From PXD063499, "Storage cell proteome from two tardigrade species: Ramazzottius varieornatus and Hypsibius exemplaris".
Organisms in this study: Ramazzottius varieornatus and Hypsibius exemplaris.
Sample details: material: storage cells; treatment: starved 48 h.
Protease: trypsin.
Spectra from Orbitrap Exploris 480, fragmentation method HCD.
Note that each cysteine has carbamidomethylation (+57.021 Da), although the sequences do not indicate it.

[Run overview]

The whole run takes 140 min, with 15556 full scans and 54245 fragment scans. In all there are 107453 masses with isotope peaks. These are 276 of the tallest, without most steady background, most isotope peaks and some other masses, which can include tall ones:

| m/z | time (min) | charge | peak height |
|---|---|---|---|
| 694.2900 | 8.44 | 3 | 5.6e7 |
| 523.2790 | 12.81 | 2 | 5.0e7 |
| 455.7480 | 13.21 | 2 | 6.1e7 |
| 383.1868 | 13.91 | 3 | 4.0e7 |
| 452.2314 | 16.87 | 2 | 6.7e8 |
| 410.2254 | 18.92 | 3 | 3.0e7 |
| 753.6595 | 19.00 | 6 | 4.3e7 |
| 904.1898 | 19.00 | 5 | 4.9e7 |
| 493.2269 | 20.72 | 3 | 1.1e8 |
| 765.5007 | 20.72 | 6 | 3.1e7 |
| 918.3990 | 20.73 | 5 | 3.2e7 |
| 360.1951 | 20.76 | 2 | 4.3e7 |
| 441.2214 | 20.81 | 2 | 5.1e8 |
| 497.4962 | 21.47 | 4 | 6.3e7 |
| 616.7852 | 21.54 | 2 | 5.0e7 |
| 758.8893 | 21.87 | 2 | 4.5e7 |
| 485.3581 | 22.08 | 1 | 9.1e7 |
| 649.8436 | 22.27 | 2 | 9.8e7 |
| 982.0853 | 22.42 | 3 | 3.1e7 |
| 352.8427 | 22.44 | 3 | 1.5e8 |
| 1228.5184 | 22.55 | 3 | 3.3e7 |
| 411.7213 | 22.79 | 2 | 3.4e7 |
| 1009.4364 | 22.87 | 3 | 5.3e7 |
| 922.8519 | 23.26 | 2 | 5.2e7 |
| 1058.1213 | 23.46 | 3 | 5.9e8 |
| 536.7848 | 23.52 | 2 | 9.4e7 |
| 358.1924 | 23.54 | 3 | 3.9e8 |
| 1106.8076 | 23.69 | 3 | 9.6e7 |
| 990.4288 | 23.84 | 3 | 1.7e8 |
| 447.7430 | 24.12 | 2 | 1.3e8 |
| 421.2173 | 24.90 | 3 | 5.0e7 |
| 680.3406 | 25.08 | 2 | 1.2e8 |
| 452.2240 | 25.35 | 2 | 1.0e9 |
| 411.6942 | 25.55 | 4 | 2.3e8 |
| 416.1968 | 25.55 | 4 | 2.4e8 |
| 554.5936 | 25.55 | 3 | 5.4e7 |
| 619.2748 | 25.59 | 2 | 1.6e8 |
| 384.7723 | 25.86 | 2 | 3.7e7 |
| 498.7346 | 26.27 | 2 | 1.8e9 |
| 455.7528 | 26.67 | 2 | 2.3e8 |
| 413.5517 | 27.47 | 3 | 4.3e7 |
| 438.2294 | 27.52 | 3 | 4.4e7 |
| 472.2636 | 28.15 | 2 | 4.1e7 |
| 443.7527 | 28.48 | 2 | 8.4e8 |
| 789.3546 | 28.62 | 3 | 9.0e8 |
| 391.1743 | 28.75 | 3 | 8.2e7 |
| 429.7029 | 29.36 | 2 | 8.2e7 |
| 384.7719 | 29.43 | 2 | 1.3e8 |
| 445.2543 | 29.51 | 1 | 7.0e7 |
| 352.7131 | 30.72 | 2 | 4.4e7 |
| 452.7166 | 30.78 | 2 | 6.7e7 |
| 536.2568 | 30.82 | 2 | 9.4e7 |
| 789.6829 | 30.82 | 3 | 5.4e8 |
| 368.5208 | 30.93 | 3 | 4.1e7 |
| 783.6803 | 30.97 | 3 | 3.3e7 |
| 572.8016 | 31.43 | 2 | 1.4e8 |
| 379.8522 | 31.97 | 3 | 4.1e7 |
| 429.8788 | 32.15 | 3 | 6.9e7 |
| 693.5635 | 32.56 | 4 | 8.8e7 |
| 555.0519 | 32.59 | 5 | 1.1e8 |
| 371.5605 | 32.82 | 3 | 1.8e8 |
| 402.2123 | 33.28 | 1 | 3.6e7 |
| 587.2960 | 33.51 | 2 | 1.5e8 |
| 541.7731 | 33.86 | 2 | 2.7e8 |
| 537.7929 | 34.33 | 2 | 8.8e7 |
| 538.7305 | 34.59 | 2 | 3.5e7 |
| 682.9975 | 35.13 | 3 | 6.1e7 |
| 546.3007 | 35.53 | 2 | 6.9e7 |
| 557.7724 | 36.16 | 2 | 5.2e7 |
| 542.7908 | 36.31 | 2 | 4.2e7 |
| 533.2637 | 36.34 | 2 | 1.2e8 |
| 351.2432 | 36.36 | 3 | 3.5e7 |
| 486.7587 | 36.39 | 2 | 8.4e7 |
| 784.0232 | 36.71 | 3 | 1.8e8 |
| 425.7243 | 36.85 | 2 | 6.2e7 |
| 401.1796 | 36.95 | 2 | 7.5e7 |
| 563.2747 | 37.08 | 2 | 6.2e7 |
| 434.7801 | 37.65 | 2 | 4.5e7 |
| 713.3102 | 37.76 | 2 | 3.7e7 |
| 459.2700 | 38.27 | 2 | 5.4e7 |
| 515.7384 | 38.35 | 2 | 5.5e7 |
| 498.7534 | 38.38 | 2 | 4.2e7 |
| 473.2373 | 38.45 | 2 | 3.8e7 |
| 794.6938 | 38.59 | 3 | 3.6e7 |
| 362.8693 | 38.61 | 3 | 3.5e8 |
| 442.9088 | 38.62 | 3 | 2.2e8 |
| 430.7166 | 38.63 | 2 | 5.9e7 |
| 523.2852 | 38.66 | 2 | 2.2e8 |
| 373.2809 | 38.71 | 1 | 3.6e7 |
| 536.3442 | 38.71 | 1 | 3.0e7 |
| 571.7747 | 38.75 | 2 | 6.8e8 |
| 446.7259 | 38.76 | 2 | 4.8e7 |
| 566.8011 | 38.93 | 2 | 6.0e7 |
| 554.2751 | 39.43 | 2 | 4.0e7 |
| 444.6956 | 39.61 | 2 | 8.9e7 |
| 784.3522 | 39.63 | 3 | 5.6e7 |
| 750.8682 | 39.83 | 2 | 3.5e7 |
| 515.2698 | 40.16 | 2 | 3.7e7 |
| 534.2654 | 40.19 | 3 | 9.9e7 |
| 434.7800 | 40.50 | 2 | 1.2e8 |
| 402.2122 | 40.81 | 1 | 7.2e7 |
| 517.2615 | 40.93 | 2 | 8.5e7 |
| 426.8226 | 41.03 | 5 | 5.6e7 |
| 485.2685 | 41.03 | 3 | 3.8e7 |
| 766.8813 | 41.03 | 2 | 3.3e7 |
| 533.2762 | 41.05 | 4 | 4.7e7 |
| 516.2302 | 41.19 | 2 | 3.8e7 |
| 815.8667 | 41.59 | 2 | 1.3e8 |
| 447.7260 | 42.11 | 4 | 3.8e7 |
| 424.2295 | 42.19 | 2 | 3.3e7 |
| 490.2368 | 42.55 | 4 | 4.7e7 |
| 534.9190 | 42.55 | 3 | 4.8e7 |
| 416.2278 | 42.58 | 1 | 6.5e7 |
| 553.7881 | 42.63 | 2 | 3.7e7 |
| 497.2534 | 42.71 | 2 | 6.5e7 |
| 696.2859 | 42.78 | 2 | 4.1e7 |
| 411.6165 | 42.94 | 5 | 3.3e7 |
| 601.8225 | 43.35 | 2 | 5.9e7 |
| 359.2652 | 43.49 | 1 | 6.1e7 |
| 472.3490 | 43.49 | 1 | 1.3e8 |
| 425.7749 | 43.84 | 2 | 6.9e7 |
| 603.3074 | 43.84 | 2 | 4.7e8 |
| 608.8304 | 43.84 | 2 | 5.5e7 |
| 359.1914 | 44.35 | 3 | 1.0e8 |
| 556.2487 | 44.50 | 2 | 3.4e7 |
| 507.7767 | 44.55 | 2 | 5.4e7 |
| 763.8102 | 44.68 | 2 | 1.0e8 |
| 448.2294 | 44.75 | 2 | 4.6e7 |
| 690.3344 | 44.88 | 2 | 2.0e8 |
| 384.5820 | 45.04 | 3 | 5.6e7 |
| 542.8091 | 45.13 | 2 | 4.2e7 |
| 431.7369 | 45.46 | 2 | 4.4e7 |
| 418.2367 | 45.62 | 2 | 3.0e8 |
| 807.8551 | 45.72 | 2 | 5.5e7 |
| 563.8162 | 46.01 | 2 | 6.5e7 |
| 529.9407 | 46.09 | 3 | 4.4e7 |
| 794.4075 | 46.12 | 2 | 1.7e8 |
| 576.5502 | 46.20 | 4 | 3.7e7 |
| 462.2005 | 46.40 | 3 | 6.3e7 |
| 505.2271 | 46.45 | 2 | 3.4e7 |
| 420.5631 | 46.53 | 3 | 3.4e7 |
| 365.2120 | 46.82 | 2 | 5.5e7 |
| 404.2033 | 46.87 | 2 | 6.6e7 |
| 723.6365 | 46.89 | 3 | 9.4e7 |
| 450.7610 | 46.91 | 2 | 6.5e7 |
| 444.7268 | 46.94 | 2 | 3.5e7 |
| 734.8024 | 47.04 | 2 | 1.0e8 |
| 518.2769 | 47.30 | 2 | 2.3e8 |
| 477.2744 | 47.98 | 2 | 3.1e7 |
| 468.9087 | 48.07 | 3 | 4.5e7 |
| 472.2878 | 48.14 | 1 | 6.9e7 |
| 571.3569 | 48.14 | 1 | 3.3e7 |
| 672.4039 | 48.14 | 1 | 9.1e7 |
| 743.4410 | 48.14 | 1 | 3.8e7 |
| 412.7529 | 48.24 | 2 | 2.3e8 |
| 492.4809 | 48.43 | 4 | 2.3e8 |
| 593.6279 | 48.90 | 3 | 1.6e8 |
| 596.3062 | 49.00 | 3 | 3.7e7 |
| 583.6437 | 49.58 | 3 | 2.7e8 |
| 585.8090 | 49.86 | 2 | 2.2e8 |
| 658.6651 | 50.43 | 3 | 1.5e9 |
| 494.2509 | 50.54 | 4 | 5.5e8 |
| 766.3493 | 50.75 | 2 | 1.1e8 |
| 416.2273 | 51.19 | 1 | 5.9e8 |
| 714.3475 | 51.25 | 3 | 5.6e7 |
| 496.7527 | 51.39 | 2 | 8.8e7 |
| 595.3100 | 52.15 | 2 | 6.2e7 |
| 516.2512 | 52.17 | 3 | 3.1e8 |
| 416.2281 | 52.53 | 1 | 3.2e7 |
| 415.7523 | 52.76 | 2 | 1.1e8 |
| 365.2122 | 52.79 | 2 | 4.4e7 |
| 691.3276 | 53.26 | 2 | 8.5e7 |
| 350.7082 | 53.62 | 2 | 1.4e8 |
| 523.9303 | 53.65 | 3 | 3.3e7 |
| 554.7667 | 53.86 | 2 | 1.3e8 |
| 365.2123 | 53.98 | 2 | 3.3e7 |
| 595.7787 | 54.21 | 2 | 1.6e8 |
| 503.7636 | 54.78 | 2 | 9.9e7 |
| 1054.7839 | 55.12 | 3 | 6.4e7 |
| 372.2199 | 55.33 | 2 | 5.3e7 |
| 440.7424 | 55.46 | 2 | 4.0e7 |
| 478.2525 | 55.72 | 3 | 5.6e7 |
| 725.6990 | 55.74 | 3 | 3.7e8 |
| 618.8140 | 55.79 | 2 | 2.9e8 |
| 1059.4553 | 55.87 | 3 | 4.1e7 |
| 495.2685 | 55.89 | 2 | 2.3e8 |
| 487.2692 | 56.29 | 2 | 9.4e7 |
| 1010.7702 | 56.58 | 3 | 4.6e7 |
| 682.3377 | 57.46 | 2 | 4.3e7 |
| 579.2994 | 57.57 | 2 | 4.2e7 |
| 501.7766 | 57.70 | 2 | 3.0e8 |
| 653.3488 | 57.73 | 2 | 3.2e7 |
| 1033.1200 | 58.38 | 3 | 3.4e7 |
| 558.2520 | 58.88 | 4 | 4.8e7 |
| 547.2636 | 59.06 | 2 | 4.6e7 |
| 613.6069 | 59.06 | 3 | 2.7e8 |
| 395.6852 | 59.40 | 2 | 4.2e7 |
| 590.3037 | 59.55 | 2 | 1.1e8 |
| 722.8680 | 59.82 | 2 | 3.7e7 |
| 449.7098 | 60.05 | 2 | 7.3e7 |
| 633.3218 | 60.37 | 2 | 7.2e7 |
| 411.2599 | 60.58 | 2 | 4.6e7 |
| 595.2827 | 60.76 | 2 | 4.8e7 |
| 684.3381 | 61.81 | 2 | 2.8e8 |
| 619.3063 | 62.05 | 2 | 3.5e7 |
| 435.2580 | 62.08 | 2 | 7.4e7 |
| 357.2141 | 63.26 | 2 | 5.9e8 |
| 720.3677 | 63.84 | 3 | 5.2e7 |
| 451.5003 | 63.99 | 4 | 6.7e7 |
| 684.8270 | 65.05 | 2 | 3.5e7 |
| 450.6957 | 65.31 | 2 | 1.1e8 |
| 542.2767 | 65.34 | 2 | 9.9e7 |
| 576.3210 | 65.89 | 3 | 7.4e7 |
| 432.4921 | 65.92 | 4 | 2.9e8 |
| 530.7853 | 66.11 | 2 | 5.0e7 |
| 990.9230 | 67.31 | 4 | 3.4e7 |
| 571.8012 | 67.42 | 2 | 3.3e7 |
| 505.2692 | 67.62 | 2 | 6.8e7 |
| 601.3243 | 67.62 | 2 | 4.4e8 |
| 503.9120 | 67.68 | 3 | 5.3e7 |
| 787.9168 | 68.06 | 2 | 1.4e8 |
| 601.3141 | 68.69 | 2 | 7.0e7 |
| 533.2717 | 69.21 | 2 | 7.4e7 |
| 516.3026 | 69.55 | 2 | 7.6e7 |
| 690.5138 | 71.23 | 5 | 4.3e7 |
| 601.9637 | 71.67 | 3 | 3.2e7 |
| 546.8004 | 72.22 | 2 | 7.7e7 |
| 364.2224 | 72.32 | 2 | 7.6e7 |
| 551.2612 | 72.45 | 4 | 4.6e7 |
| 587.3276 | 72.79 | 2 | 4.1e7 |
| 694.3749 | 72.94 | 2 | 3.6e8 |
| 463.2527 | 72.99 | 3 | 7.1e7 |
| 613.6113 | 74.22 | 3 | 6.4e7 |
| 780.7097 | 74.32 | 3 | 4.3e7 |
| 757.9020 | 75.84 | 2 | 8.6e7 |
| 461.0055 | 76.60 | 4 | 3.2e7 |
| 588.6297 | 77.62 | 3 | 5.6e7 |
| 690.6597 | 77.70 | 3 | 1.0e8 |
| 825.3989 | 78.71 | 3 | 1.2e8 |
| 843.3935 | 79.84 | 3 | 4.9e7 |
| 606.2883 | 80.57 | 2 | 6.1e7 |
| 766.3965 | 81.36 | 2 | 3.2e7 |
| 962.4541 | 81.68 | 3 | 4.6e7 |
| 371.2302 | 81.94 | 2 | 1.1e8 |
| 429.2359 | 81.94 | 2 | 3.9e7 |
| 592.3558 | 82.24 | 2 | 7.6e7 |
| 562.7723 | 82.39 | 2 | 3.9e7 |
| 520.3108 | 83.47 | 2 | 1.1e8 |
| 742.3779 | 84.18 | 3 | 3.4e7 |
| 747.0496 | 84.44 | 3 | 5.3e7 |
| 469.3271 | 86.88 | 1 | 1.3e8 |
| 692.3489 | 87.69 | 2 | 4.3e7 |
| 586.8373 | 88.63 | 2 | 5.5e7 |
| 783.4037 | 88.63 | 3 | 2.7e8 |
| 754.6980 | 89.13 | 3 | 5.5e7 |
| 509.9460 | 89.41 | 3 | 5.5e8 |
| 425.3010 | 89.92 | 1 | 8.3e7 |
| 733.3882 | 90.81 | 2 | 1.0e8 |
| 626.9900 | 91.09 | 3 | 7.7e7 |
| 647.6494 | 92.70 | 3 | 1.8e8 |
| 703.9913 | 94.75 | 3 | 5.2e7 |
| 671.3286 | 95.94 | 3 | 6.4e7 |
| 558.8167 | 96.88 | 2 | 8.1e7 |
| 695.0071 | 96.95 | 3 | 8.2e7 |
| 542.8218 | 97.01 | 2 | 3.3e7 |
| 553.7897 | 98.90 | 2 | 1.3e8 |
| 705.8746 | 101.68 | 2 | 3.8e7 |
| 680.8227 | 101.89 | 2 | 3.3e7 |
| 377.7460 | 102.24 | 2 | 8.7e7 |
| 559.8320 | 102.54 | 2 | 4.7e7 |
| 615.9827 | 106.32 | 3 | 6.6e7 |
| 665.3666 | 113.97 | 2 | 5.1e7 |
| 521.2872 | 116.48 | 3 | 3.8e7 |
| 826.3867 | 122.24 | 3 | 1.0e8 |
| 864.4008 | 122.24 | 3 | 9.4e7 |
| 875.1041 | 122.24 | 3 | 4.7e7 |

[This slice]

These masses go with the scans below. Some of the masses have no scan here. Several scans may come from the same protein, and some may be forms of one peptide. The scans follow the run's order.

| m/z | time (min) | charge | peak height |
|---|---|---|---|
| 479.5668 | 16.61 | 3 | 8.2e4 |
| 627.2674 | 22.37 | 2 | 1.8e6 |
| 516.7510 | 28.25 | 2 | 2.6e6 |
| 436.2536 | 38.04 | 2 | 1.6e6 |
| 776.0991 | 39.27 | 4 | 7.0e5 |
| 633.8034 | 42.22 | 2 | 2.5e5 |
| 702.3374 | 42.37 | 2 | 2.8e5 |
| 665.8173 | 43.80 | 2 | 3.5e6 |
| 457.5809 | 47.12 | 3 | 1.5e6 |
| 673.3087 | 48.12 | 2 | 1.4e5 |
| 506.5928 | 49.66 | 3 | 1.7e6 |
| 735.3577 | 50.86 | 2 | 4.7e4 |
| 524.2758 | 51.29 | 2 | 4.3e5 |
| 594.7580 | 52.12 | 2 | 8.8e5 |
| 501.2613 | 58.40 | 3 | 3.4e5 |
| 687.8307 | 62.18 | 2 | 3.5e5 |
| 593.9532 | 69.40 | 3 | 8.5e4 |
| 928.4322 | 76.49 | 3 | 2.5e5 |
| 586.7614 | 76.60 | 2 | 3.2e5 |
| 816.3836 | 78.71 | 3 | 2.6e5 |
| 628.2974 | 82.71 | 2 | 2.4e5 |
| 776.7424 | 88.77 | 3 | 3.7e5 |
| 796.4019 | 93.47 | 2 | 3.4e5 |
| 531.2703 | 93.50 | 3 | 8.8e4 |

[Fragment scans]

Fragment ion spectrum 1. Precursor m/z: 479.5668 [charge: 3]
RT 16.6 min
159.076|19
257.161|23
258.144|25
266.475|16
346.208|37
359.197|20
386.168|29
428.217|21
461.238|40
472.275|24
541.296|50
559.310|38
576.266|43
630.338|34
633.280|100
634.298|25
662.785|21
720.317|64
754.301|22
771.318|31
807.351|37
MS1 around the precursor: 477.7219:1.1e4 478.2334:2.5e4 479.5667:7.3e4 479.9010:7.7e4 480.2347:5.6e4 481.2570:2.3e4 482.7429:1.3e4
Fragment matches: 346.21 [y3], 461.24 [y4], 576.27 [y5], 633.28 [y6], 720.32 [y7], 807.35 [y8], 359.20 [b3], 472.28 [b4], 559.31 [b5], 630.34 [b6], 257.16 [y2-H2O], 258.14 [y2-NH3], 541.30 [b5-H2O], 159.08 [int(SA)]
Assignment: KTEISASSGDDAQK [confident]

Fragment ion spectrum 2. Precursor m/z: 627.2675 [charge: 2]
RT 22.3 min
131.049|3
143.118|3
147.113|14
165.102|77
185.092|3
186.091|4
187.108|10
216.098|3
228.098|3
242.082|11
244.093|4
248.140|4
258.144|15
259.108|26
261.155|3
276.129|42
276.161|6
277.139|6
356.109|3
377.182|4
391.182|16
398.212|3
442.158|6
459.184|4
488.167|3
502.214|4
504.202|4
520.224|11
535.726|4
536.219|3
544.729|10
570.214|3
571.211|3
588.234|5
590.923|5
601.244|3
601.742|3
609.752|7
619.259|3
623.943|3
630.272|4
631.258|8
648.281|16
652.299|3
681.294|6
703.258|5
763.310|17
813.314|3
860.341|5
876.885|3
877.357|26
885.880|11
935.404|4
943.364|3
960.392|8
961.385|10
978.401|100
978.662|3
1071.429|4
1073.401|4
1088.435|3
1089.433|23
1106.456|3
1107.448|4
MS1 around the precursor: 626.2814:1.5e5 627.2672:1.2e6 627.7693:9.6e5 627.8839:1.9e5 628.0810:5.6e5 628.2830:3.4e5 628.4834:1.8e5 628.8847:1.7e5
Fragment matches: 147.11 [y1], 391.18 [y3], 520.22 [y4], 648.28 [y5], 763.31 [y6], 877.36 [y7], 978.40 [y8], 1106.46 [y9], 276.13 [b2], 377.18 [b3], 258.14 [y2-H2O], 502.21 [y4-H2O], 630.27 [y5-H2O], 631.26 [y5-NH3], 860.34 [y7-NH3], 960.39 [y8-H2O], 961.39 [y8-NH3], 1088.44 [y9-H2O], 544.73 [y9-H2O^2], 259.11 [b2-NH3], 588.23 [b5-H2O], 248.14 [a2], 216.10 [int(TN)], 244.09 [int(DQ)], 459.18 [int(QTND)]
Assignment: FQTNDQEDEK [confident]

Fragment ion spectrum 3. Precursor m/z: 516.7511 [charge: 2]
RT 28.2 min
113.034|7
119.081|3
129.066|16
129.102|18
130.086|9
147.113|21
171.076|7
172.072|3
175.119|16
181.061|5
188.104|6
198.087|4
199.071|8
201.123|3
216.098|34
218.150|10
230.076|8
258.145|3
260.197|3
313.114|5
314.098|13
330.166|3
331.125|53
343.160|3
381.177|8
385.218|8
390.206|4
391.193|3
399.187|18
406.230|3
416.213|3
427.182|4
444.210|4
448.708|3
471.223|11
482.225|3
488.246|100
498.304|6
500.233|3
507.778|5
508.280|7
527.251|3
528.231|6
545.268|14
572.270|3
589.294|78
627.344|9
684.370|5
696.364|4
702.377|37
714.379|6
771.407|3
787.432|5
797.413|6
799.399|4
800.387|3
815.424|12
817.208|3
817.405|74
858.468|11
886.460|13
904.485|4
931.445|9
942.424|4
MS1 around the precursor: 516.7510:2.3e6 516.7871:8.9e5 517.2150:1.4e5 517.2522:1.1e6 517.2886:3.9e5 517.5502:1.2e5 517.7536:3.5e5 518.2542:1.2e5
Fragment matches: 175.12 [y1], 391.19 [y3], 488.25 [y4], 589.29 [y5], 702.38 [y6], 817.41 [y7], 931.45 [y8], 216.10 [b2], 331.13 [b3], 444.21 [b4], 471.22 [y4-NH3], 572.27 [y5-NH3], 684.37 [y6-H2O], 799.40 [y7-H2O], 198.09 [b2-H2O], 199.07 [b2-NH3], 313.11 [b3-H2O], 314.10 [b3-NH3], 427.18 [b4-NH3], 527.25 [b5-H2O], 528.23 [b5-NH3], 188.10 [a2], 416.21 [a4], 230.08 [int(ND)], 330.17 [int(DLT)], 343.16 [int(NDL)]
Assignment: TNDLTPSER [confident]
Another precursor seems to contribute: RIDIESTAK [z=2] - 147.11 [y1], 218.15 [y2], 385.22 [b3], 406.23 [y4], 498.30 [b4], 627.34 [b5], 714.38 [b6], 815.42 [b7], 886.46 [b8]

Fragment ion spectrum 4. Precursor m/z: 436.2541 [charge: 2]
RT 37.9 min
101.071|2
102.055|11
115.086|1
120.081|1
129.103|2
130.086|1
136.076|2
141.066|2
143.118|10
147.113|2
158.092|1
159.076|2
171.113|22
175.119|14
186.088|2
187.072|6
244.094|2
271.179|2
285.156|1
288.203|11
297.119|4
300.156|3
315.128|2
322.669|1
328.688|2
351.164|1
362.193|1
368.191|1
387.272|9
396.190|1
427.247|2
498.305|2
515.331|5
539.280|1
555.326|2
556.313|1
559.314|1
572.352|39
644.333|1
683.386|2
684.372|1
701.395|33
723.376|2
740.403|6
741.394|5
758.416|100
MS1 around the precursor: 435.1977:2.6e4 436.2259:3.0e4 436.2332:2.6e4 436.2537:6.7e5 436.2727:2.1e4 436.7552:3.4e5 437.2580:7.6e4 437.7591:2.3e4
Fragment matches: 175.12 [y1], 288.20 [y2], 387.27 [y3], 515.33 [y4], 572.35 [y5], 701.40 [y6], 758.42 [y7], 171.11 [b2], 300.16 [b3], 158.09 [y1-NH3], 271.18 [y2-NH3], 498.31 [y4-NH3], 555.33 [y5-NH3], 683.39 [y6-H2O], 684.37 [y6-NH3], 740.40 [y7-H2O], 741.39 [y7-NH3], 143.12 [a2], 427.25 [prec-H2O^2], 159.08 [int(GE-CO)], 186.09 [int(GQ)], 187.07 [int(GE)], 244.09 [int(GEG)], 285.16 [int(GQV)], 297.12 [int(EGQ-H2O)], 315.13 [int(EGQ)], 101.07 [Imm-Q], 102.06 [Imm-E]
Assignment: LGEGQVIR [confident]

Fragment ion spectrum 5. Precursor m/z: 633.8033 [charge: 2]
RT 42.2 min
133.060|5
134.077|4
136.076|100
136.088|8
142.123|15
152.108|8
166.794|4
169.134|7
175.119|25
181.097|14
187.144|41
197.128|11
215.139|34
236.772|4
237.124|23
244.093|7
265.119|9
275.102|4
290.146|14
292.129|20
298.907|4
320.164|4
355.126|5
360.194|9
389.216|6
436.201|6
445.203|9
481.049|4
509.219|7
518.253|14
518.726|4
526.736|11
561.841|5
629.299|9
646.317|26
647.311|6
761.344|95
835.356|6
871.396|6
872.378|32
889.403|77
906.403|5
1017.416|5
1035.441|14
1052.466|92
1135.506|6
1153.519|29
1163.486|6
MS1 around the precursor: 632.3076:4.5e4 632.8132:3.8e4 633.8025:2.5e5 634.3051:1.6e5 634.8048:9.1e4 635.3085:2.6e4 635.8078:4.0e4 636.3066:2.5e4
Fragment matches: 175.12 [y1], 290.15 [y2], 389.22 [y3], 518.25 [y4], 646.32 [y5], 761.34 [y6], 889.40 [y7], 445.20 [y7^2], 1052.47 [y8], 526.74 [y8^2], 1153.52 [y9], 215.14 [b2], 871.40 [y7-H2O], 872.38 [y7-NH3], 436.20 [y7-H2O^2], 1035.44 [y8-NH3], 1135.51 [y9-H2O], 197.13 [b2-H2O], 360.19 [b3-H2O], 187.14 [a2], 237.12 [int(TY-CO)], 244.09 [int(QD)], 265.12 [int(TY)], 292.13 [int(YQ)], 136.08 [Imm-Y]
Assignment: LTYQDQEVDR [confident]

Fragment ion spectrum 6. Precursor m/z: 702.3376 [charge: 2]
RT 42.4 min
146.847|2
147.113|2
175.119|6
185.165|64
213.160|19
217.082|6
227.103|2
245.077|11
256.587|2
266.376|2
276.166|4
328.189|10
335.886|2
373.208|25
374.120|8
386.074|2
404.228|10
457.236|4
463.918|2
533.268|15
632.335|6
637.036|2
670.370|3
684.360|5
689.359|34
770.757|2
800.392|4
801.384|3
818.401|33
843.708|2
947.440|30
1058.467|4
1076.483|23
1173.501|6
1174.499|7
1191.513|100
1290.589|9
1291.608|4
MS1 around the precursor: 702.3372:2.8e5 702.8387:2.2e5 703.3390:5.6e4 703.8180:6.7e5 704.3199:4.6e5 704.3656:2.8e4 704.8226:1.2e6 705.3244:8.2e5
Fragment matches: 175.12 [y1], 276.17 [y2], 404.23 [y3], 533.27 [y4], 632.34 [y5], 689.36 [y6], 818.40 [y7], 947.44 [y8], 1076.48 [y9], 1191.51 [y10], 1290.59 [y11], 213.16 [b2], 328.19 [b3], 457.24 [b4], 800.39 [y7-H2O], 801.38 [y7-NH3], 1058.47 [y9-H2O], 1173.50 [y10-H2O], 1174.50 [y10-NH3], 185.17 [a2], 217.08 [int(DE-CO)], 245.08 [int(DE)], 374.12 [int(DEE)]
Assignment: LVDEEEGVEQTR [confident]

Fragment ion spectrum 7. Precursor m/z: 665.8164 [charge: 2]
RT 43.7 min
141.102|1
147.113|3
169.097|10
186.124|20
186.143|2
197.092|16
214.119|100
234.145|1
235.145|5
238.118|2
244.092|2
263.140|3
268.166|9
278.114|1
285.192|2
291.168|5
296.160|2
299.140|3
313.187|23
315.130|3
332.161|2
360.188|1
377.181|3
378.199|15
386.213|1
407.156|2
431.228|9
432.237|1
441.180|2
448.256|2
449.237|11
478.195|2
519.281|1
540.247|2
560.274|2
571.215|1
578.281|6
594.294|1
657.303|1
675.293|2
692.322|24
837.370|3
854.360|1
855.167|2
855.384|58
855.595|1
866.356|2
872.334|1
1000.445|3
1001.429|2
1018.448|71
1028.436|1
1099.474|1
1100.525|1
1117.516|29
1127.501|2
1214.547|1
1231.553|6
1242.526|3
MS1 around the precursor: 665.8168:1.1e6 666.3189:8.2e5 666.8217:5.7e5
Fragment matches: 147.11 [y1], 234.15 [y2], 291.17 [y3], 378.20 [y4], 449.24 [y5], 578.28 [y6], 692.32 [y7], 855.38 [y8], 1018.45 [y9], 1117.52 [y10], 1231.55 [y11], 214.12 [b2], 313.19 [b3], 360.19 [y4-H2O], 431.23 [y5-H2O], 560.27 [y6-H2O], 675.29 [y7-NH3], 837.37 [y8-H2O], 1000.45 [y9-H2O], 1001.43 [y9-NH3], 197.09 [b2-NH3], 296.16 [b3-NH3], 186.12 [a2], 285.19 [a3], 657.30 [prec-NH3^2], 235.15 [int(VY-CO)], 244.09 [int(NE)], 263.14 [int(VY)], 278.11 [int(YN)], 315.13 [int(NEA)], 377.18 [int(NVY)], 407.16 [int(YNE)], 441.18 [int(YYN)], 478.20 [int(YNEA)], 540.25 [int(NVYY)]
Assignment: VNVYYNEASGSK [confident]

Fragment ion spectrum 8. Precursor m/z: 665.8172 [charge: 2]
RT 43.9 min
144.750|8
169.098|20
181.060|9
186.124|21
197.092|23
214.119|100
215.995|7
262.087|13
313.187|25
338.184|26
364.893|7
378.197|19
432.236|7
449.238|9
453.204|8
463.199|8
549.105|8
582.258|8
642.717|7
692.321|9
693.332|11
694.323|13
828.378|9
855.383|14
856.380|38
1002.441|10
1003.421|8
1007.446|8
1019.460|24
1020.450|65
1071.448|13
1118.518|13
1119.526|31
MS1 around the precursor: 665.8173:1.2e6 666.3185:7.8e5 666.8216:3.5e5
Same precursor as scan 7 and at about the same time. Shared peaks include that scan's b2, b3, y4, y5, y7 and y8.
Fragment matches: 378.20 [y4], 449.24 [y5], 692.32 [y7], 855.38 [y8], 214.12 [b2], 313.19 [b3], 197.09 [b2-NH3], 186.12 [a2]
Assignment: VNVYYNEASGSK [confident]

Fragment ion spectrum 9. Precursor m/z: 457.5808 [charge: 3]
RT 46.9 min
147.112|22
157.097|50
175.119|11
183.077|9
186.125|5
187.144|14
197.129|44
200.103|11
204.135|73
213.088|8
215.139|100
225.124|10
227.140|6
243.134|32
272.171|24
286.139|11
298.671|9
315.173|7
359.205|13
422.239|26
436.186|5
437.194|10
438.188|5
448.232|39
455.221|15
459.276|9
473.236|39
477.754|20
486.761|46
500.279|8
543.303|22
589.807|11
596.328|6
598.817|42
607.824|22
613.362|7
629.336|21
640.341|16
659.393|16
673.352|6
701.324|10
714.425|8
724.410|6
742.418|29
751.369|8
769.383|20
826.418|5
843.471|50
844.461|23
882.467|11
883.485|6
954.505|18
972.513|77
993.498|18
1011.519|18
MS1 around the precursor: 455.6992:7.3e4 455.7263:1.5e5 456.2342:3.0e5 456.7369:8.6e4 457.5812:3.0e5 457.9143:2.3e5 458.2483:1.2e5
Fragment matches: 147.11 [y1], 204.14 [y2], 473.24 [y5], 629.34 [y6], 315.17 [y6^2], 742.42 [y7], 843.47 [y8], 422.24 [y8^2], 972.51 [y9], 486.76 [y9^2], 543.30 [y10^2], 607.82 [y11^2], 157.10 [b2], 286.14 [b3], 186.13 [y2-H2O], 455.22 [y5-H2O], 724.41 [y7-H2O], 954.51 [y9-H2O], 477.75 [y9-H2O^2], 598.82 [y11-H2O^2], 187.14 [int(TI-CO)], 197.13 [int(TI-H2O)], 215.14 [int(TI)], 225.12 [int(EI-H2O)], 243.13 [int(EI)]
Assignment: GVEIETIRPGDGK [confident]

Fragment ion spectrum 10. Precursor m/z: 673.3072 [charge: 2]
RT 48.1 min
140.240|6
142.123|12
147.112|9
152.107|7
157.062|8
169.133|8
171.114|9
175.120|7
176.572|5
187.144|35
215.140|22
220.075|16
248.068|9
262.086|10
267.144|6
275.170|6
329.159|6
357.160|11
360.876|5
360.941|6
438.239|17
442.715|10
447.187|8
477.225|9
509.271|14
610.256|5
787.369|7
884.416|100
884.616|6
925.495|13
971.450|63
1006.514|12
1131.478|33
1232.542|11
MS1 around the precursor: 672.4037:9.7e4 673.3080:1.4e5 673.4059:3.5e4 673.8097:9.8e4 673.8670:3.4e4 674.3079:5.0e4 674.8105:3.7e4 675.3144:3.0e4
Fragment matches: 147.11 [y1], 275.17 [y3], 438.24 [y4], 509.27 [y5], 787.37 [y7], 884.42 [y8], 442.72 [y8^2], 971.45 [y9], 1131.48 [y10], 1232.54 [y11], 215.14 [b2], 477.23 [y9-H2O^2], 357.16 [b3-H2O], 187.14 [a2], 220.08 [int(CS-CO)], 248.07 [int(CS)], 262.09 [int(TC)], 447.19 [int(PDYA)], 610.26 [int(PDYAY)]
Assignment: LTCSPDYAYGAK [confident]

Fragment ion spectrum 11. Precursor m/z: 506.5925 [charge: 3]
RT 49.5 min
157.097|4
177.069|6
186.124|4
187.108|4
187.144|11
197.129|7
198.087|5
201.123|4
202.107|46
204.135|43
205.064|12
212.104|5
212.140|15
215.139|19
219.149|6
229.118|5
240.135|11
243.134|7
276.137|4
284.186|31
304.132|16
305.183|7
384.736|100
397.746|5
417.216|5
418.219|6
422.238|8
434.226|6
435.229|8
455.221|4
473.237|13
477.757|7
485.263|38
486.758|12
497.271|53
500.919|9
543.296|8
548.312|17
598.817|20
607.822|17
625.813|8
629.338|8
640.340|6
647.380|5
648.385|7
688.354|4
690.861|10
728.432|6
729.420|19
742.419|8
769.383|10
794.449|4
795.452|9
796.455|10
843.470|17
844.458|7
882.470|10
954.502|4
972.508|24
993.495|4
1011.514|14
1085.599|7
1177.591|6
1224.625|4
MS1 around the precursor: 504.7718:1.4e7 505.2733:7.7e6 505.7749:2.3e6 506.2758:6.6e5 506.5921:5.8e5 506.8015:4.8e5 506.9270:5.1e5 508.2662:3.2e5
Compared with scan 9, this peptide measures about 147.04 Da heavier. Shared peaks include scan 9's y6, y7, y8, y8^2, y9, y9^2, y10^2 and y11^2. Shifted by that mass: scan 9's b2 to 304.13 (b3 here).
Fragment matches: 204.14 [y2], 473.24 [y5], 629.34 [y6], 742.42 [y7], 843.47 [y8], 422.24 [y8^2], 972.51 [y9], 486.76 [y9^2], 1085.60 [y10], 543.30 [y10^2], 607.82 [y11^2], 205.06 [b2], 304.13 [b3], 186.12 [y2-H2O], 187.11 [y2-NH3], 455.22 [y5-H2O], 954.50 [y9-H2O], 477.76 [y9-H2O^2], 598.82 [y11-H2O^2], 240.14 [b3-CH4SO], 177.07 [a2], 276.14 [a3], 485.26 [prec-CH4SO^3], 500.92 [prec-NH3^3]
Assignment: M(+15.99)GVEIETIRPGDGK [confident]

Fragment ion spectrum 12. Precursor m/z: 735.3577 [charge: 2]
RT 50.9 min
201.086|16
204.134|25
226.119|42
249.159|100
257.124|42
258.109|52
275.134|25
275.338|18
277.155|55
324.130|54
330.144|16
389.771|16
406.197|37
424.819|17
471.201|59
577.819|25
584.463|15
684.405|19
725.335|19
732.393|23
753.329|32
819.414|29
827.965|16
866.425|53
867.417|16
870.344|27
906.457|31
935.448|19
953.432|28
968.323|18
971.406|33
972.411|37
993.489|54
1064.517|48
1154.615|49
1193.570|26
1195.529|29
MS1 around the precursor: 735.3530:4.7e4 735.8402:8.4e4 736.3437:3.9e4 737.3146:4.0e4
Fragment matches: 204.13 [y2], 732.39 [y7], 819.41 [y8], 906.46 [y9], 993.49 [y10], 1064.52 [y11], 1193.57 [y12], 277.16 [b2], 406.20 [b3], 249.16 [a2]
Assignment: LYEASSSDSNLVGK [fairly confident]

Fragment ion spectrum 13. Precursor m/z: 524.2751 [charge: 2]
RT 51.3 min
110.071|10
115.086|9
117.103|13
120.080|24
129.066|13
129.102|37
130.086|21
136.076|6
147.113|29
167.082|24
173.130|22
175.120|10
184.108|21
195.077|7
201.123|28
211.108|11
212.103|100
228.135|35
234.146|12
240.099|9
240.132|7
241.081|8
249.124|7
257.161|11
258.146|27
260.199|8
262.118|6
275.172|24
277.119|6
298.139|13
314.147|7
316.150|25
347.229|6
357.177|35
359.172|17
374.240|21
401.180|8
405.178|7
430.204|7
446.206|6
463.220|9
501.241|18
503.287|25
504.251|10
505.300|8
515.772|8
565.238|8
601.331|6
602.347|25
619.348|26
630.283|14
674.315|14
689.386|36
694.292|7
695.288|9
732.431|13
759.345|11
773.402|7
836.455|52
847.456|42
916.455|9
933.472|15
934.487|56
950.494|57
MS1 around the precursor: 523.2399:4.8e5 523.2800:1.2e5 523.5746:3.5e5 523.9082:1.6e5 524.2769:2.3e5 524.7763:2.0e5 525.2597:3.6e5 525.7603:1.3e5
Fragment matches: 147.11 [y1], 275.17 [y2], 374.24 [y3], 503.29 [y4], 602.35 [y5], 689.39 [y6], 836.46 [y7], 950.49 [y8], 212.10 [b2], 359.17 [b3], 446.21 [b4], 674.32 [b6], 129.10 [y1-H2O], 130.09 [y1-NH3], 257.16 [y2-H2O], 258.15 [y2-NH3], 933.47 [y8-NH3], 195.08 [b2-NH3], 184.11 [a2], 515.77 [prec-NH3^2], 228.14 [int(VQ)], 262.12 [int(NF)], 298.14 [int(SVE-H2O)], 316.15 [int(SVE)], 357.18 [int(EVQ)], 463.22 [int(FSVE)], 120.08 [Imm-F]
Assignment: PNFSVEVQK [confident]

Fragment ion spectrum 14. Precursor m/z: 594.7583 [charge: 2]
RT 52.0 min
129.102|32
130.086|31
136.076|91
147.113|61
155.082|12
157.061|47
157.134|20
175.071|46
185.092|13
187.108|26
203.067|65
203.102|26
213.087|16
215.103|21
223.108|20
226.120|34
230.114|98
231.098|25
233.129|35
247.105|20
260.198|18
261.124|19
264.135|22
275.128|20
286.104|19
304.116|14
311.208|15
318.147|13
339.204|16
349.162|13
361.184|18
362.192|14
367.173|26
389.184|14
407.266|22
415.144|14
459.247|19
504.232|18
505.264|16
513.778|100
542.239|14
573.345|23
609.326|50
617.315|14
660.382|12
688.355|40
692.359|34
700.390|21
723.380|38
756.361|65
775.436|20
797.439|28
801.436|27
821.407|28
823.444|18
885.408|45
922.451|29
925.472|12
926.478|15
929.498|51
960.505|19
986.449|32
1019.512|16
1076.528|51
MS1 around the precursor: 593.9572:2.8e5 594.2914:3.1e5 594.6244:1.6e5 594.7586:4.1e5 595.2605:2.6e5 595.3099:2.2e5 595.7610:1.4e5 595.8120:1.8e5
Fragment matches: 147.11 [y1], 260.20 [y2], 407.27 [y3], 609.33 [y5], 756.36 [y6], 885.41 [y7], 986.45 [y8], 203.07 [b2], 304.12 [b3], 129.10 [y1-H2O], 130.09 [y1-NH3], 505.26 [y4-NH3], 692.36 [y6-CH4SO], 821.41 [y7-CH4SO], 922.45 [y8-CH4SO], 542.24 [y9-H2O^2], 286.10 [b3-H2O], 415.14 [b4-H2O], 175.07 [a2]
Assignment: SDTEM(+15.99)SDFLK [confident]
Another precursor seems to contribute: IGDETTPVMVK [z=2] - 573.35 [y5], 775.44 [y7], 1019.51 [y9], 1076.53 [y10]

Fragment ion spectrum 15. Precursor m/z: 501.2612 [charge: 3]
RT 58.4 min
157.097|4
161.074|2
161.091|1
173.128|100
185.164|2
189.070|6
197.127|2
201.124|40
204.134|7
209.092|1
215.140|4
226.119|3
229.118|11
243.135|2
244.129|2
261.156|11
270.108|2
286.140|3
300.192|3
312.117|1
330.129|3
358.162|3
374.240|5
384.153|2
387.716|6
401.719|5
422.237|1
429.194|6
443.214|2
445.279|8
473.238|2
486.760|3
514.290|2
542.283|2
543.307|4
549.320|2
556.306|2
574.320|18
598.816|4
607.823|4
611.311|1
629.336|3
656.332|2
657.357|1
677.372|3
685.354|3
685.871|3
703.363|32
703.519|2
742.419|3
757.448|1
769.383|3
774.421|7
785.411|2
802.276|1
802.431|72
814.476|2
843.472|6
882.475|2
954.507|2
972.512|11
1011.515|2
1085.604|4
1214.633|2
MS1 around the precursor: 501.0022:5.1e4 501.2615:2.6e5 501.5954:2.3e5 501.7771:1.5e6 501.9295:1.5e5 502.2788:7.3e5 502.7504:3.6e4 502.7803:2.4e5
Relative to scan 11, the neutral mass is about 15.99 Da lighter. Shared peaks include that scan's y7, y8, y8^2, y9, y9^2, y10, y10^2 and y11^2. Moved by the same mass: that scan's b2 to 189.07.
Fragment matches: 204.13 [y2], 473.24 [y5], 629.34 [y6], 742.42 [y7], 843.47 [y8], 422.24 [y8^2], 972.51 [y9], 486.76 [y9^2], 1085.60 [y10], 543.31 [y10^2], 1214.63 [y11], 607.82 [y11^2], 657.36 [y12^2], 685.87 [y13^2], 189.07 [b2], 954.51 [y9-H2O], 598.82 [y11-H2O^2], 1011.52 [b9-H2O], 161.07 [a2]
Assignment: MGVEIETIRPGDGK [confident]
Another precursor seems to contribute: SIVEEALNK [z=2] - 201.12 [b2], 261.16 [y2], 300.19 [b3], 374.24 [y3], 445.28 [y4], 574.32 [y5], 703.36 [y6], 802.43 [y7]

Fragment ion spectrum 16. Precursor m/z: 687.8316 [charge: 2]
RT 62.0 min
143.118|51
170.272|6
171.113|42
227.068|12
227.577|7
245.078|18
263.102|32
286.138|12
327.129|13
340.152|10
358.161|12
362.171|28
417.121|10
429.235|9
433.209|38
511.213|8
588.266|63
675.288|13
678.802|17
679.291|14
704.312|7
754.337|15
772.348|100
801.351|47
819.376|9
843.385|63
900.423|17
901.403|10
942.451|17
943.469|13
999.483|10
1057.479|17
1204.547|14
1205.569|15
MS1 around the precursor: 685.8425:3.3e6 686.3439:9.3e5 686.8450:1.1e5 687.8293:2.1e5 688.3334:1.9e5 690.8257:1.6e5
Fragment matches: 588.27 [y5], 675.29 [y6], 772.35 [y7], 843.39 [y8], 942.45 [y9], 1057.48 [y10], 1204.55 [y11], 171.11 [b2], 433.21 [b4], 754.34 [y7-H2O], 143.12 [a2], 263.10 [int(FD)], 286.14 [int(DVA)], 327.13 [int(PND)], 362.17 [int(VFD)], 511.21 [int(PSPND)]
Assignment: AVFDVAPSPNDDK [confident]

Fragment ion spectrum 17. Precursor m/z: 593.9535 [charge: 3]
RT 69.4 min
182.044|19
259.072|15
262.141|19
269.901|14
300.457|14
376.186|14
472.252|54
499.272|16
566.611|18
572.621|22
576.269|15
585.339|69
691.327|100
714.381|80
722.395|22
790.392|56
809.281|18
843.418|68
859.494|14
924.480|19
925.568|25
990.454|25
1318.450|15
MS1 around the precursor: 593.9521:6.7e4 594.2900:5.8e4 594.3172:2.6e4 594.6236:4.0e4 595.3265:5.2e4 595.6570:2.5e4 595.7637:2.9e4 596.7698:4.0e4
Fragment matches: 262.14 [y2], 376.19 [y3], 691.33 [y6], 790.39 [y7], 472.25 [b4], 585.34 [b5], 714.38 [b6], 843.42 [b7], 990.45 [b8], 572.62 [prec-CH4SO^3]
Assignment: RISDLEEM(+15.99)VSDLNDK [confident]

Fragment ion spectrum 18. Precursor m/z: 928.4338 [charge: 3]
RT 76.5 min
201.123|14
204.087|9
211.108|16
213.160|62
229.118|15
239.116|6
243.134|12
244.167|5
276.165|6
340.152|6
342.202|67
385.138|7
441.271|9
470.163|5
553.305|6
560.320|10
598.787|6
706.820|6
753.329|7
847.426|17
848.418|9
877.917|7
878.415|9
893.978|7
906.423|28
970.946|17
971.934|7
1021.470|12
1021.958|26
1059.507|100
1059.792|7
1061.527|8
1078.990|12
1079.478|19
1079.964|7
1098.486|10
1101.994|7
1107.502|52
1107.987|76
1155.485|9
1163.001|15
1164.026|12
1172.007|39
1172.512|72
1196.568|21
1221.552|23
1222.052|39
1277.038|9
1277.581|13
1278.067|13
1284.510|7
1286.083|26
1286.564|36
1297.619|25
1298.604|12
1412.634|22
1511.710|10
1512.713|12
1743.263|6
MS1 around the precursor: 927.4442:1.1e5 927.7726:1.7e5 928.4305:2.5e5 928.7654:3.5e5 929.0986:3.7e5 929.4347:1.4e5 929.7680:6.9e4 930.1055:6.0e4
Fragment matches: 276.17 [y2], 560.32 [y5], 847.43 [y8], 1059.51 [y10], 1196.57 [y11], 598.79 [y11^2], 1297.62 [y12], 1412.63 [y13], 706.82 [y13^2], 1511.71 [y14], 877.92 [y16^2], 906.42 [y17^2], 970.95 [y18^2], 1021.47 [y19^2], 1078.99 [y20^2], 1107.50 [y21^2], 1172.01 [y22^2], 1221.55 [y23^2], 1286.08 [y24^2], 213.16 [b2], 342.20 [b3], 441.27 [b4], 1098.49 [y21-H2O^2], 1163.00 [y22-H2O^2], 1277.04 [y24-H2O^2], 201.12 [int(EV-CO)], 211.11 [int(EV-H2O)], 229.12 [int(EV)], 239.12 [int(TH)], 243.13 [int(IE)], 878.42 [y16^2 13C], 1172.51 [y22^2 13C], 1222.05 [y23^2 13C], 1512.71 [y14 13C]
Assignment: VIEVEGDTEGGWVDTHPDGTEGNLTR [confident]

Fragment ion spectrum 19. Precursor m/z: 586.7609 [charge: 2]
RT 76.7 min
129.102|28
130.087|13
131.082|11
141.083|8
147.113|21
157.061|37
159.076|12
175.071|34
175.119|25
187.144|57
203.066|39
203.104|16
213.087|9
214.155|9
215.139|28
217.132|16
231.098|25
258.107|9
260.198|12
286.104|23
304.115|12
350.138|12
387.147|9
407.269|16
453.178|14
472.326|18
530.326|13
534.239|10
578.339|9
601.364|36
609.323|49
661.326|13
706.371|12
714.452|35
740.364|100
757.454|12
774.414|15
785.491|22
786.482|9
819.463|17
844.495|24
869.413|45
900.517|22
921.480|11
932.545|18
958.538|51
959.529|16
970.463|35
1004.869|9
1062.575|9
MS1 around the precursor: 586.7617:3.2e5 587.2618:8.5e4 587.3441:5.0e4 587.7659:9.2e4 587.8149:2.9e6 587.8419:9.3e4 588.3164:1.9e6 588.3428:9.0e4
Relative to scan 14, this peptide measures about 15.99 Da lighter. Recurring here: scan 14's b2, b3, y1, y2, y3 and y5. Shifted by that mass: scan 14's y6 to 740.36, y7 to 869.41, y8 to 970.46.
Fragment matches: 147.11 [y1], 260.20 [y2], 407.27 [y3], 609.32 [y5], 740.36 [y6], 869.41 [y7], 970.46 [y8], 203.07 [b2], 304.12 [b3], 129.10 [y1-H2O], 130.09 [y1-NH3], 534.24 [y9-H2O^2], 286.10 [b3-H2O], 175.07 [a2], 350.14 [int(SDF)]
Assignment: SDTEMSDFLK [confident]

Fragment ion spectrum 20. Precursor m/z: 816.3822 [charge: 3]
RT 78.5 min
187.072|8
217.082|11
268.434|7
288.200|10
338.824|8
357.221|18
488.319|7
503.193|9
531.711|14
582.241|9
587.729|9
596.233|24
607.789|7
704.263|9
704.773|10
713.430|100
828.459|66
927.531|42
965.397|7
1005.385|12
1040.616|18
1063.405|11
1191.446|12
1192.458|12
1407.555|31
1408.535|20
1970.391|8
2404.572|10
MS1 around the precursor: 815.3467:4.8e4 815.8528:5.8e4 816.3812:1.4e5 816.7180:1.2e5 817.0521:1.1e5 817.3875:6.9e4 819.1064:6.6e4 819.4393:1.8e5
Fragment matches: 288.20 [y2], 488.32 [y4], 713.43 [y6], 357.22 [y6^2], 828.46 [y7], 927.53 [y8], 1040.62 [y9], 217.08 [b2], 1407.56 [b14], 704.26 [b14^2], 187.07 [int(EG)]
Assignment: DTPPAHGDGDEEGELVDPQTVLR [fairly confident]

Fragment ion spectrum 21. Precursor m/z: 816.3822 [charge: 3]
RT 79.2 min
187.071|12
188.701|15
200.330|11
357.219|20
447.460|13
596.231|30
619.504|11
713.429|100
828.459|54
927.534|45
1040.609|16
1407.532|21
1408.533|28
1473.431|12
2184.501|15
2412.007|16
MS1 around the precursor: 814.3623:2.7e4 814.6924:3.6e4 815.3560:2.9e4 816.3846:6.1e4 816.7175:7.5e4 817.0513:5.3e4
The same precursor as scan 20. The peaks in common include scan 20's b14, y6, y6^2, y7, y8 and y9.
Fragment matches: 713.43 [y6], 357.22 [y6^2], 828.46 [y7], 927.53 [y8], 1040.61 [y9], 1407.53 [b14], 187.07 [int(EG)], 1408.53 [b14 13C]
Assignment: DTPPAHGDGDEEGELVDPQTVLR [tentative]

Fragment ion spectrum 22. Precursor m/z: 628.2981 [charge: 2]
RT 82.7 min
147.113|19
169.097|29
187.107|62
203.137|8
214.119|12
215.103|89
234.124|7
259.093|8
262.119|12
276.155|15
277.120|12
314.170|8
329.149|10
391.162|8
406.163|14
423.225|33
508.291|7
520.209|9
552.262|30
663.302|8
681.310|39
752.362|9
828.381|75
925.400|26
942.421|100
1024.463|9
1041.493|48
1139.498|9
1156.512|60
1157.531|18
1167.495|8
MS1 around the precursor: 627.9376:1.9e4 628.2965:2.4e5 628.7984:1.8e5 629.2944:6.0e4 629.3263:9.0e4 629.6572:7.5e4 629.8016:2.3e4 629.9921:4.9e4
Fragment matches: 147.11 [y1], 276.16 [y2], 423.23 [y3], 552.26 [y4], 681.31 [y5], 828.38 [y6], 942.42 [y7], 1041.49 [y8], 1156.51 [y9], 215.10 [b2], 314.17 [b3], 663.30 [y5-H2O], 925.40 [y7-NH3], 1024.46 [y8-NH3], 1139.50 [y9-NH3], 187.11 [a2], 214.12 [int(VN)], 234.12 [int(NF-CO)], 259.09 [int(EE)], 262.12 [int(NF)], 277.12 [int(FE)], 329.15 [int(DVN)], 391.16 [int(NFE)], 406.16 [int(FEE)]
Assignment: VDVNFEEFEK [confident]

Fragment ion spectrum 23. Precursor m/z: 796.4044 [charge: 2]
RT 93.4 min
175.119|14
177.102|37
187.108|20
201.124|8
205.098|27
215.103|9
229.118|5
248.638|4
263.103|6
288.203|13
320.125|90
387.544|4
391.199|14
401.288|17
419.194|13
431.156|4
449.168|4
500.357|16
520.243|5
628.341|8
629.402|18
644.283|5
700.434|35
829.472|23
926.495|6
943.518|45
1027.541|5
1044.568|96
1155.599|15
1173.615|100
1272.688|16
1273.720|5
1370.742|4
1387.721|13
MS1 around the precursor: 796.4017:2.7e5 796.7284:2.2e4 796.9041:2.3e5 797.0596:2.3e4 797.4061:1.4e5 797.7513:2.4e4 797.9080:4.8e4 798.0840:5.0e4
Fragment matches: 175.12 [y1], 288.20 [y2], 401.29 [y3], 500.36 [y4], 629.40 [y5], 700.43 [y6], 829.47 [y7], 943.52 [y8], 1044.57 [y9], 1173.62 [y10], 1272.69 [y11], 1387.72 [y12], 205.10 [b2], 320.13 [b3], 419.19 [b4], 926.50 [y8-NH3], 1027.54 [y9-NH3], 1155.60 [y10-H2O], 177.10 [a2], 391.20 [a4], 187.11 [int(DV-CO)], 201.12 [int(VE-CO)], 215.10 [int(DV)], 229.12 [int(VE)], 263.10 [int(FD)]
Assignment: GFDVETNEAEVILR [confident]

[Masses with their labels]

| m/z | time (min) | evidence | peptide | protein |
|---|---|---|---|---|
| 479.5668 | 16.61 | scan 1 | KTEISASSGDDAQK | Arf-GAP domain-containing protein (A0A1D1W7S8) |
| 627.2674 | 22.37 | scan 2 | FQTNDQEDEK | Uncharacterized protein (A0A1D1VP39) |
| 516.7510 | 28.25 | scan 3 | TNDLTPSER | Uncharacterized protein (A0A1D1VP39) |
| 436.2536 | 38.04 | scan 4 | LGEGQVIR | peptidylprolyl isomerase (A0A1D1VIY9) |
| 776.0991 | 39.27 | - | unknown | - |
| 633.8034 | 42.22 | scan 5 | LTYQDQEVDR | Arf-GAP domain-containing protein (A0A1D1W7S8) |
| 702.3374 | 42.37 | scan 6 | LVDEEEGVEQTR | Ubiquitin-like-conjugating enzyme ATG3 (A0A1D1W4Z2) |
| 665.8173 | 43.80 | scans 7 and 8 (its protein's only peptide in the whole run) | VNVYYNEASGSK | Tubulin beta chain (A0A1D1VIZ5) (rests on one peptide) |
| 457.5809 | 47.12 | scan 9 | GVEIETIRPGDGK | peptidylprolyl isomerase (A0A1D1VIY9) |
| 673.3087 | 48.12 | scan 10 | LTCSPDYAYGAK | peptidylprolyl isomerase (A0A1D1VIY9) |
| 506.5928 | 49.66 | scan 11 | M(+15.99)GVEIETIRPGDGK | peptidylprolyl isomerase (A0A1D1VIY9) |
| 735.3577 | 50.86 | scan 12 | LYEASSSDSNLVGK | Arf-GAP domain-containing protein (A0A1D1W7S8) |
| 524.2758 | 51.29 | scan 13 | PNFSVEVQK | Complement component 1 Q subcomponent-binding protein, mitochondrial (A0A1D1VMB3) |
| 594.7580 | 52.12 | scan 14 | SDTEM(+15.99)SDFLK | Complement component 1 Q subcomponent-binding protein, mitochondrial (A0A1D1VMB3) |
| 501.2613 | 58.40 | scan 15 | MGVEIETIRPGDGK | peptidylprolyl isomerase (A0A1D1VIY9) |
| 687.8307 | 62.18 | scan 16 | AVFDVAPSPNDDK | Arf-GAP domain-containing protein (A0A1D1W7S8) |
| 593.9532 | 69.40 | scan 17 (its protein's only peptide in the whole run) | RISDLEEM(+15.99)VSDLNDK | Ig-like domain-containing protein (A0A1D1W717) (rests on one peptide) |
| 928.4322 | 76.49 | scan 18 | VIEVEGDTEGGWVDTHPDGTEGNLTR | Ubiquitin-like-conjugating enzyme ATG3 (A0A1D1W4Z2) |
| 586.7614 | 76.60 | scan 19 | SDTEMSDFLK | Complement component 1 Q subcomponent-binding protein, mitochondrial (A0A1D1VMB3) |
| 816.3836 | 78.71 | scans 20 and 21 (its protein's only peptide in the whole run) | DTPPAHGDGDEEGELVDPQTVLR | Cytochrome b-c1 complex subunit 6 (A0A1D1V408) (rests on one peptide) |
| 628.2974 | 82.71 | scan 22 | VDVNFEEFEK | Arf-GAP domain-containing protein (A0A1D1W7S8) |
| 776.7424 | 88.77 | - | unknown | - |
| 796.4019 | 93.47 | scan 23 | GFDVETNEAEVILR | Complement component 1 Q subcomponent-binding protein, mitochondrial (A0A1D1VMB3) |
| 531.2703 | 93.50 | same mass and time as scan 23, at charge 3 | GFDVETNEAEVILR | Complement component 1 Q subcomponent-binding protein, mitochondrial (A0A1D1VMB3) |

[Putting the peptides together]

- Scans 1, 5, 12, 16 and 22: 5 peptides of Arf-GAP domain-containing protein (RvY_17368-1, A0A1D1W7S8). These scans cover residues 209-222, 248-257, 274-286, 293-302 and 445-458 of its 563 residues.
- Scans 2 and 3: 2 peptides of Uncharacterized protein (RvY_13139-1, A0A1D1VP39). These scans cover residues 26-44 of its 206 residues.
- Scans 4, 9, 10, 11 and 15: 4 peptides of peptidylprolyl isomerase (RvY_10684, A0A1D1VIY9). These scans cover residues 21-34, 71-78 and 95-106 of its 128 residues.
- Scans 6 and 18: 2 peptides of Ubiquitin-like-conjugating enzyme ATG3 (RvY_18224-1, A0A1D1W4Z2). These scans cover residues 98-123 and 184-195 of its 311 residues.
- Scans 13, 14, 19 and 23: 3 peptides of Complement component 1 Q subcomponent-binding protein, mitochondrial (RvY_12010-1, A0A1D1VMB3). These scans cover residues 78-87, 108-121 and 167-175 of its 285 residues.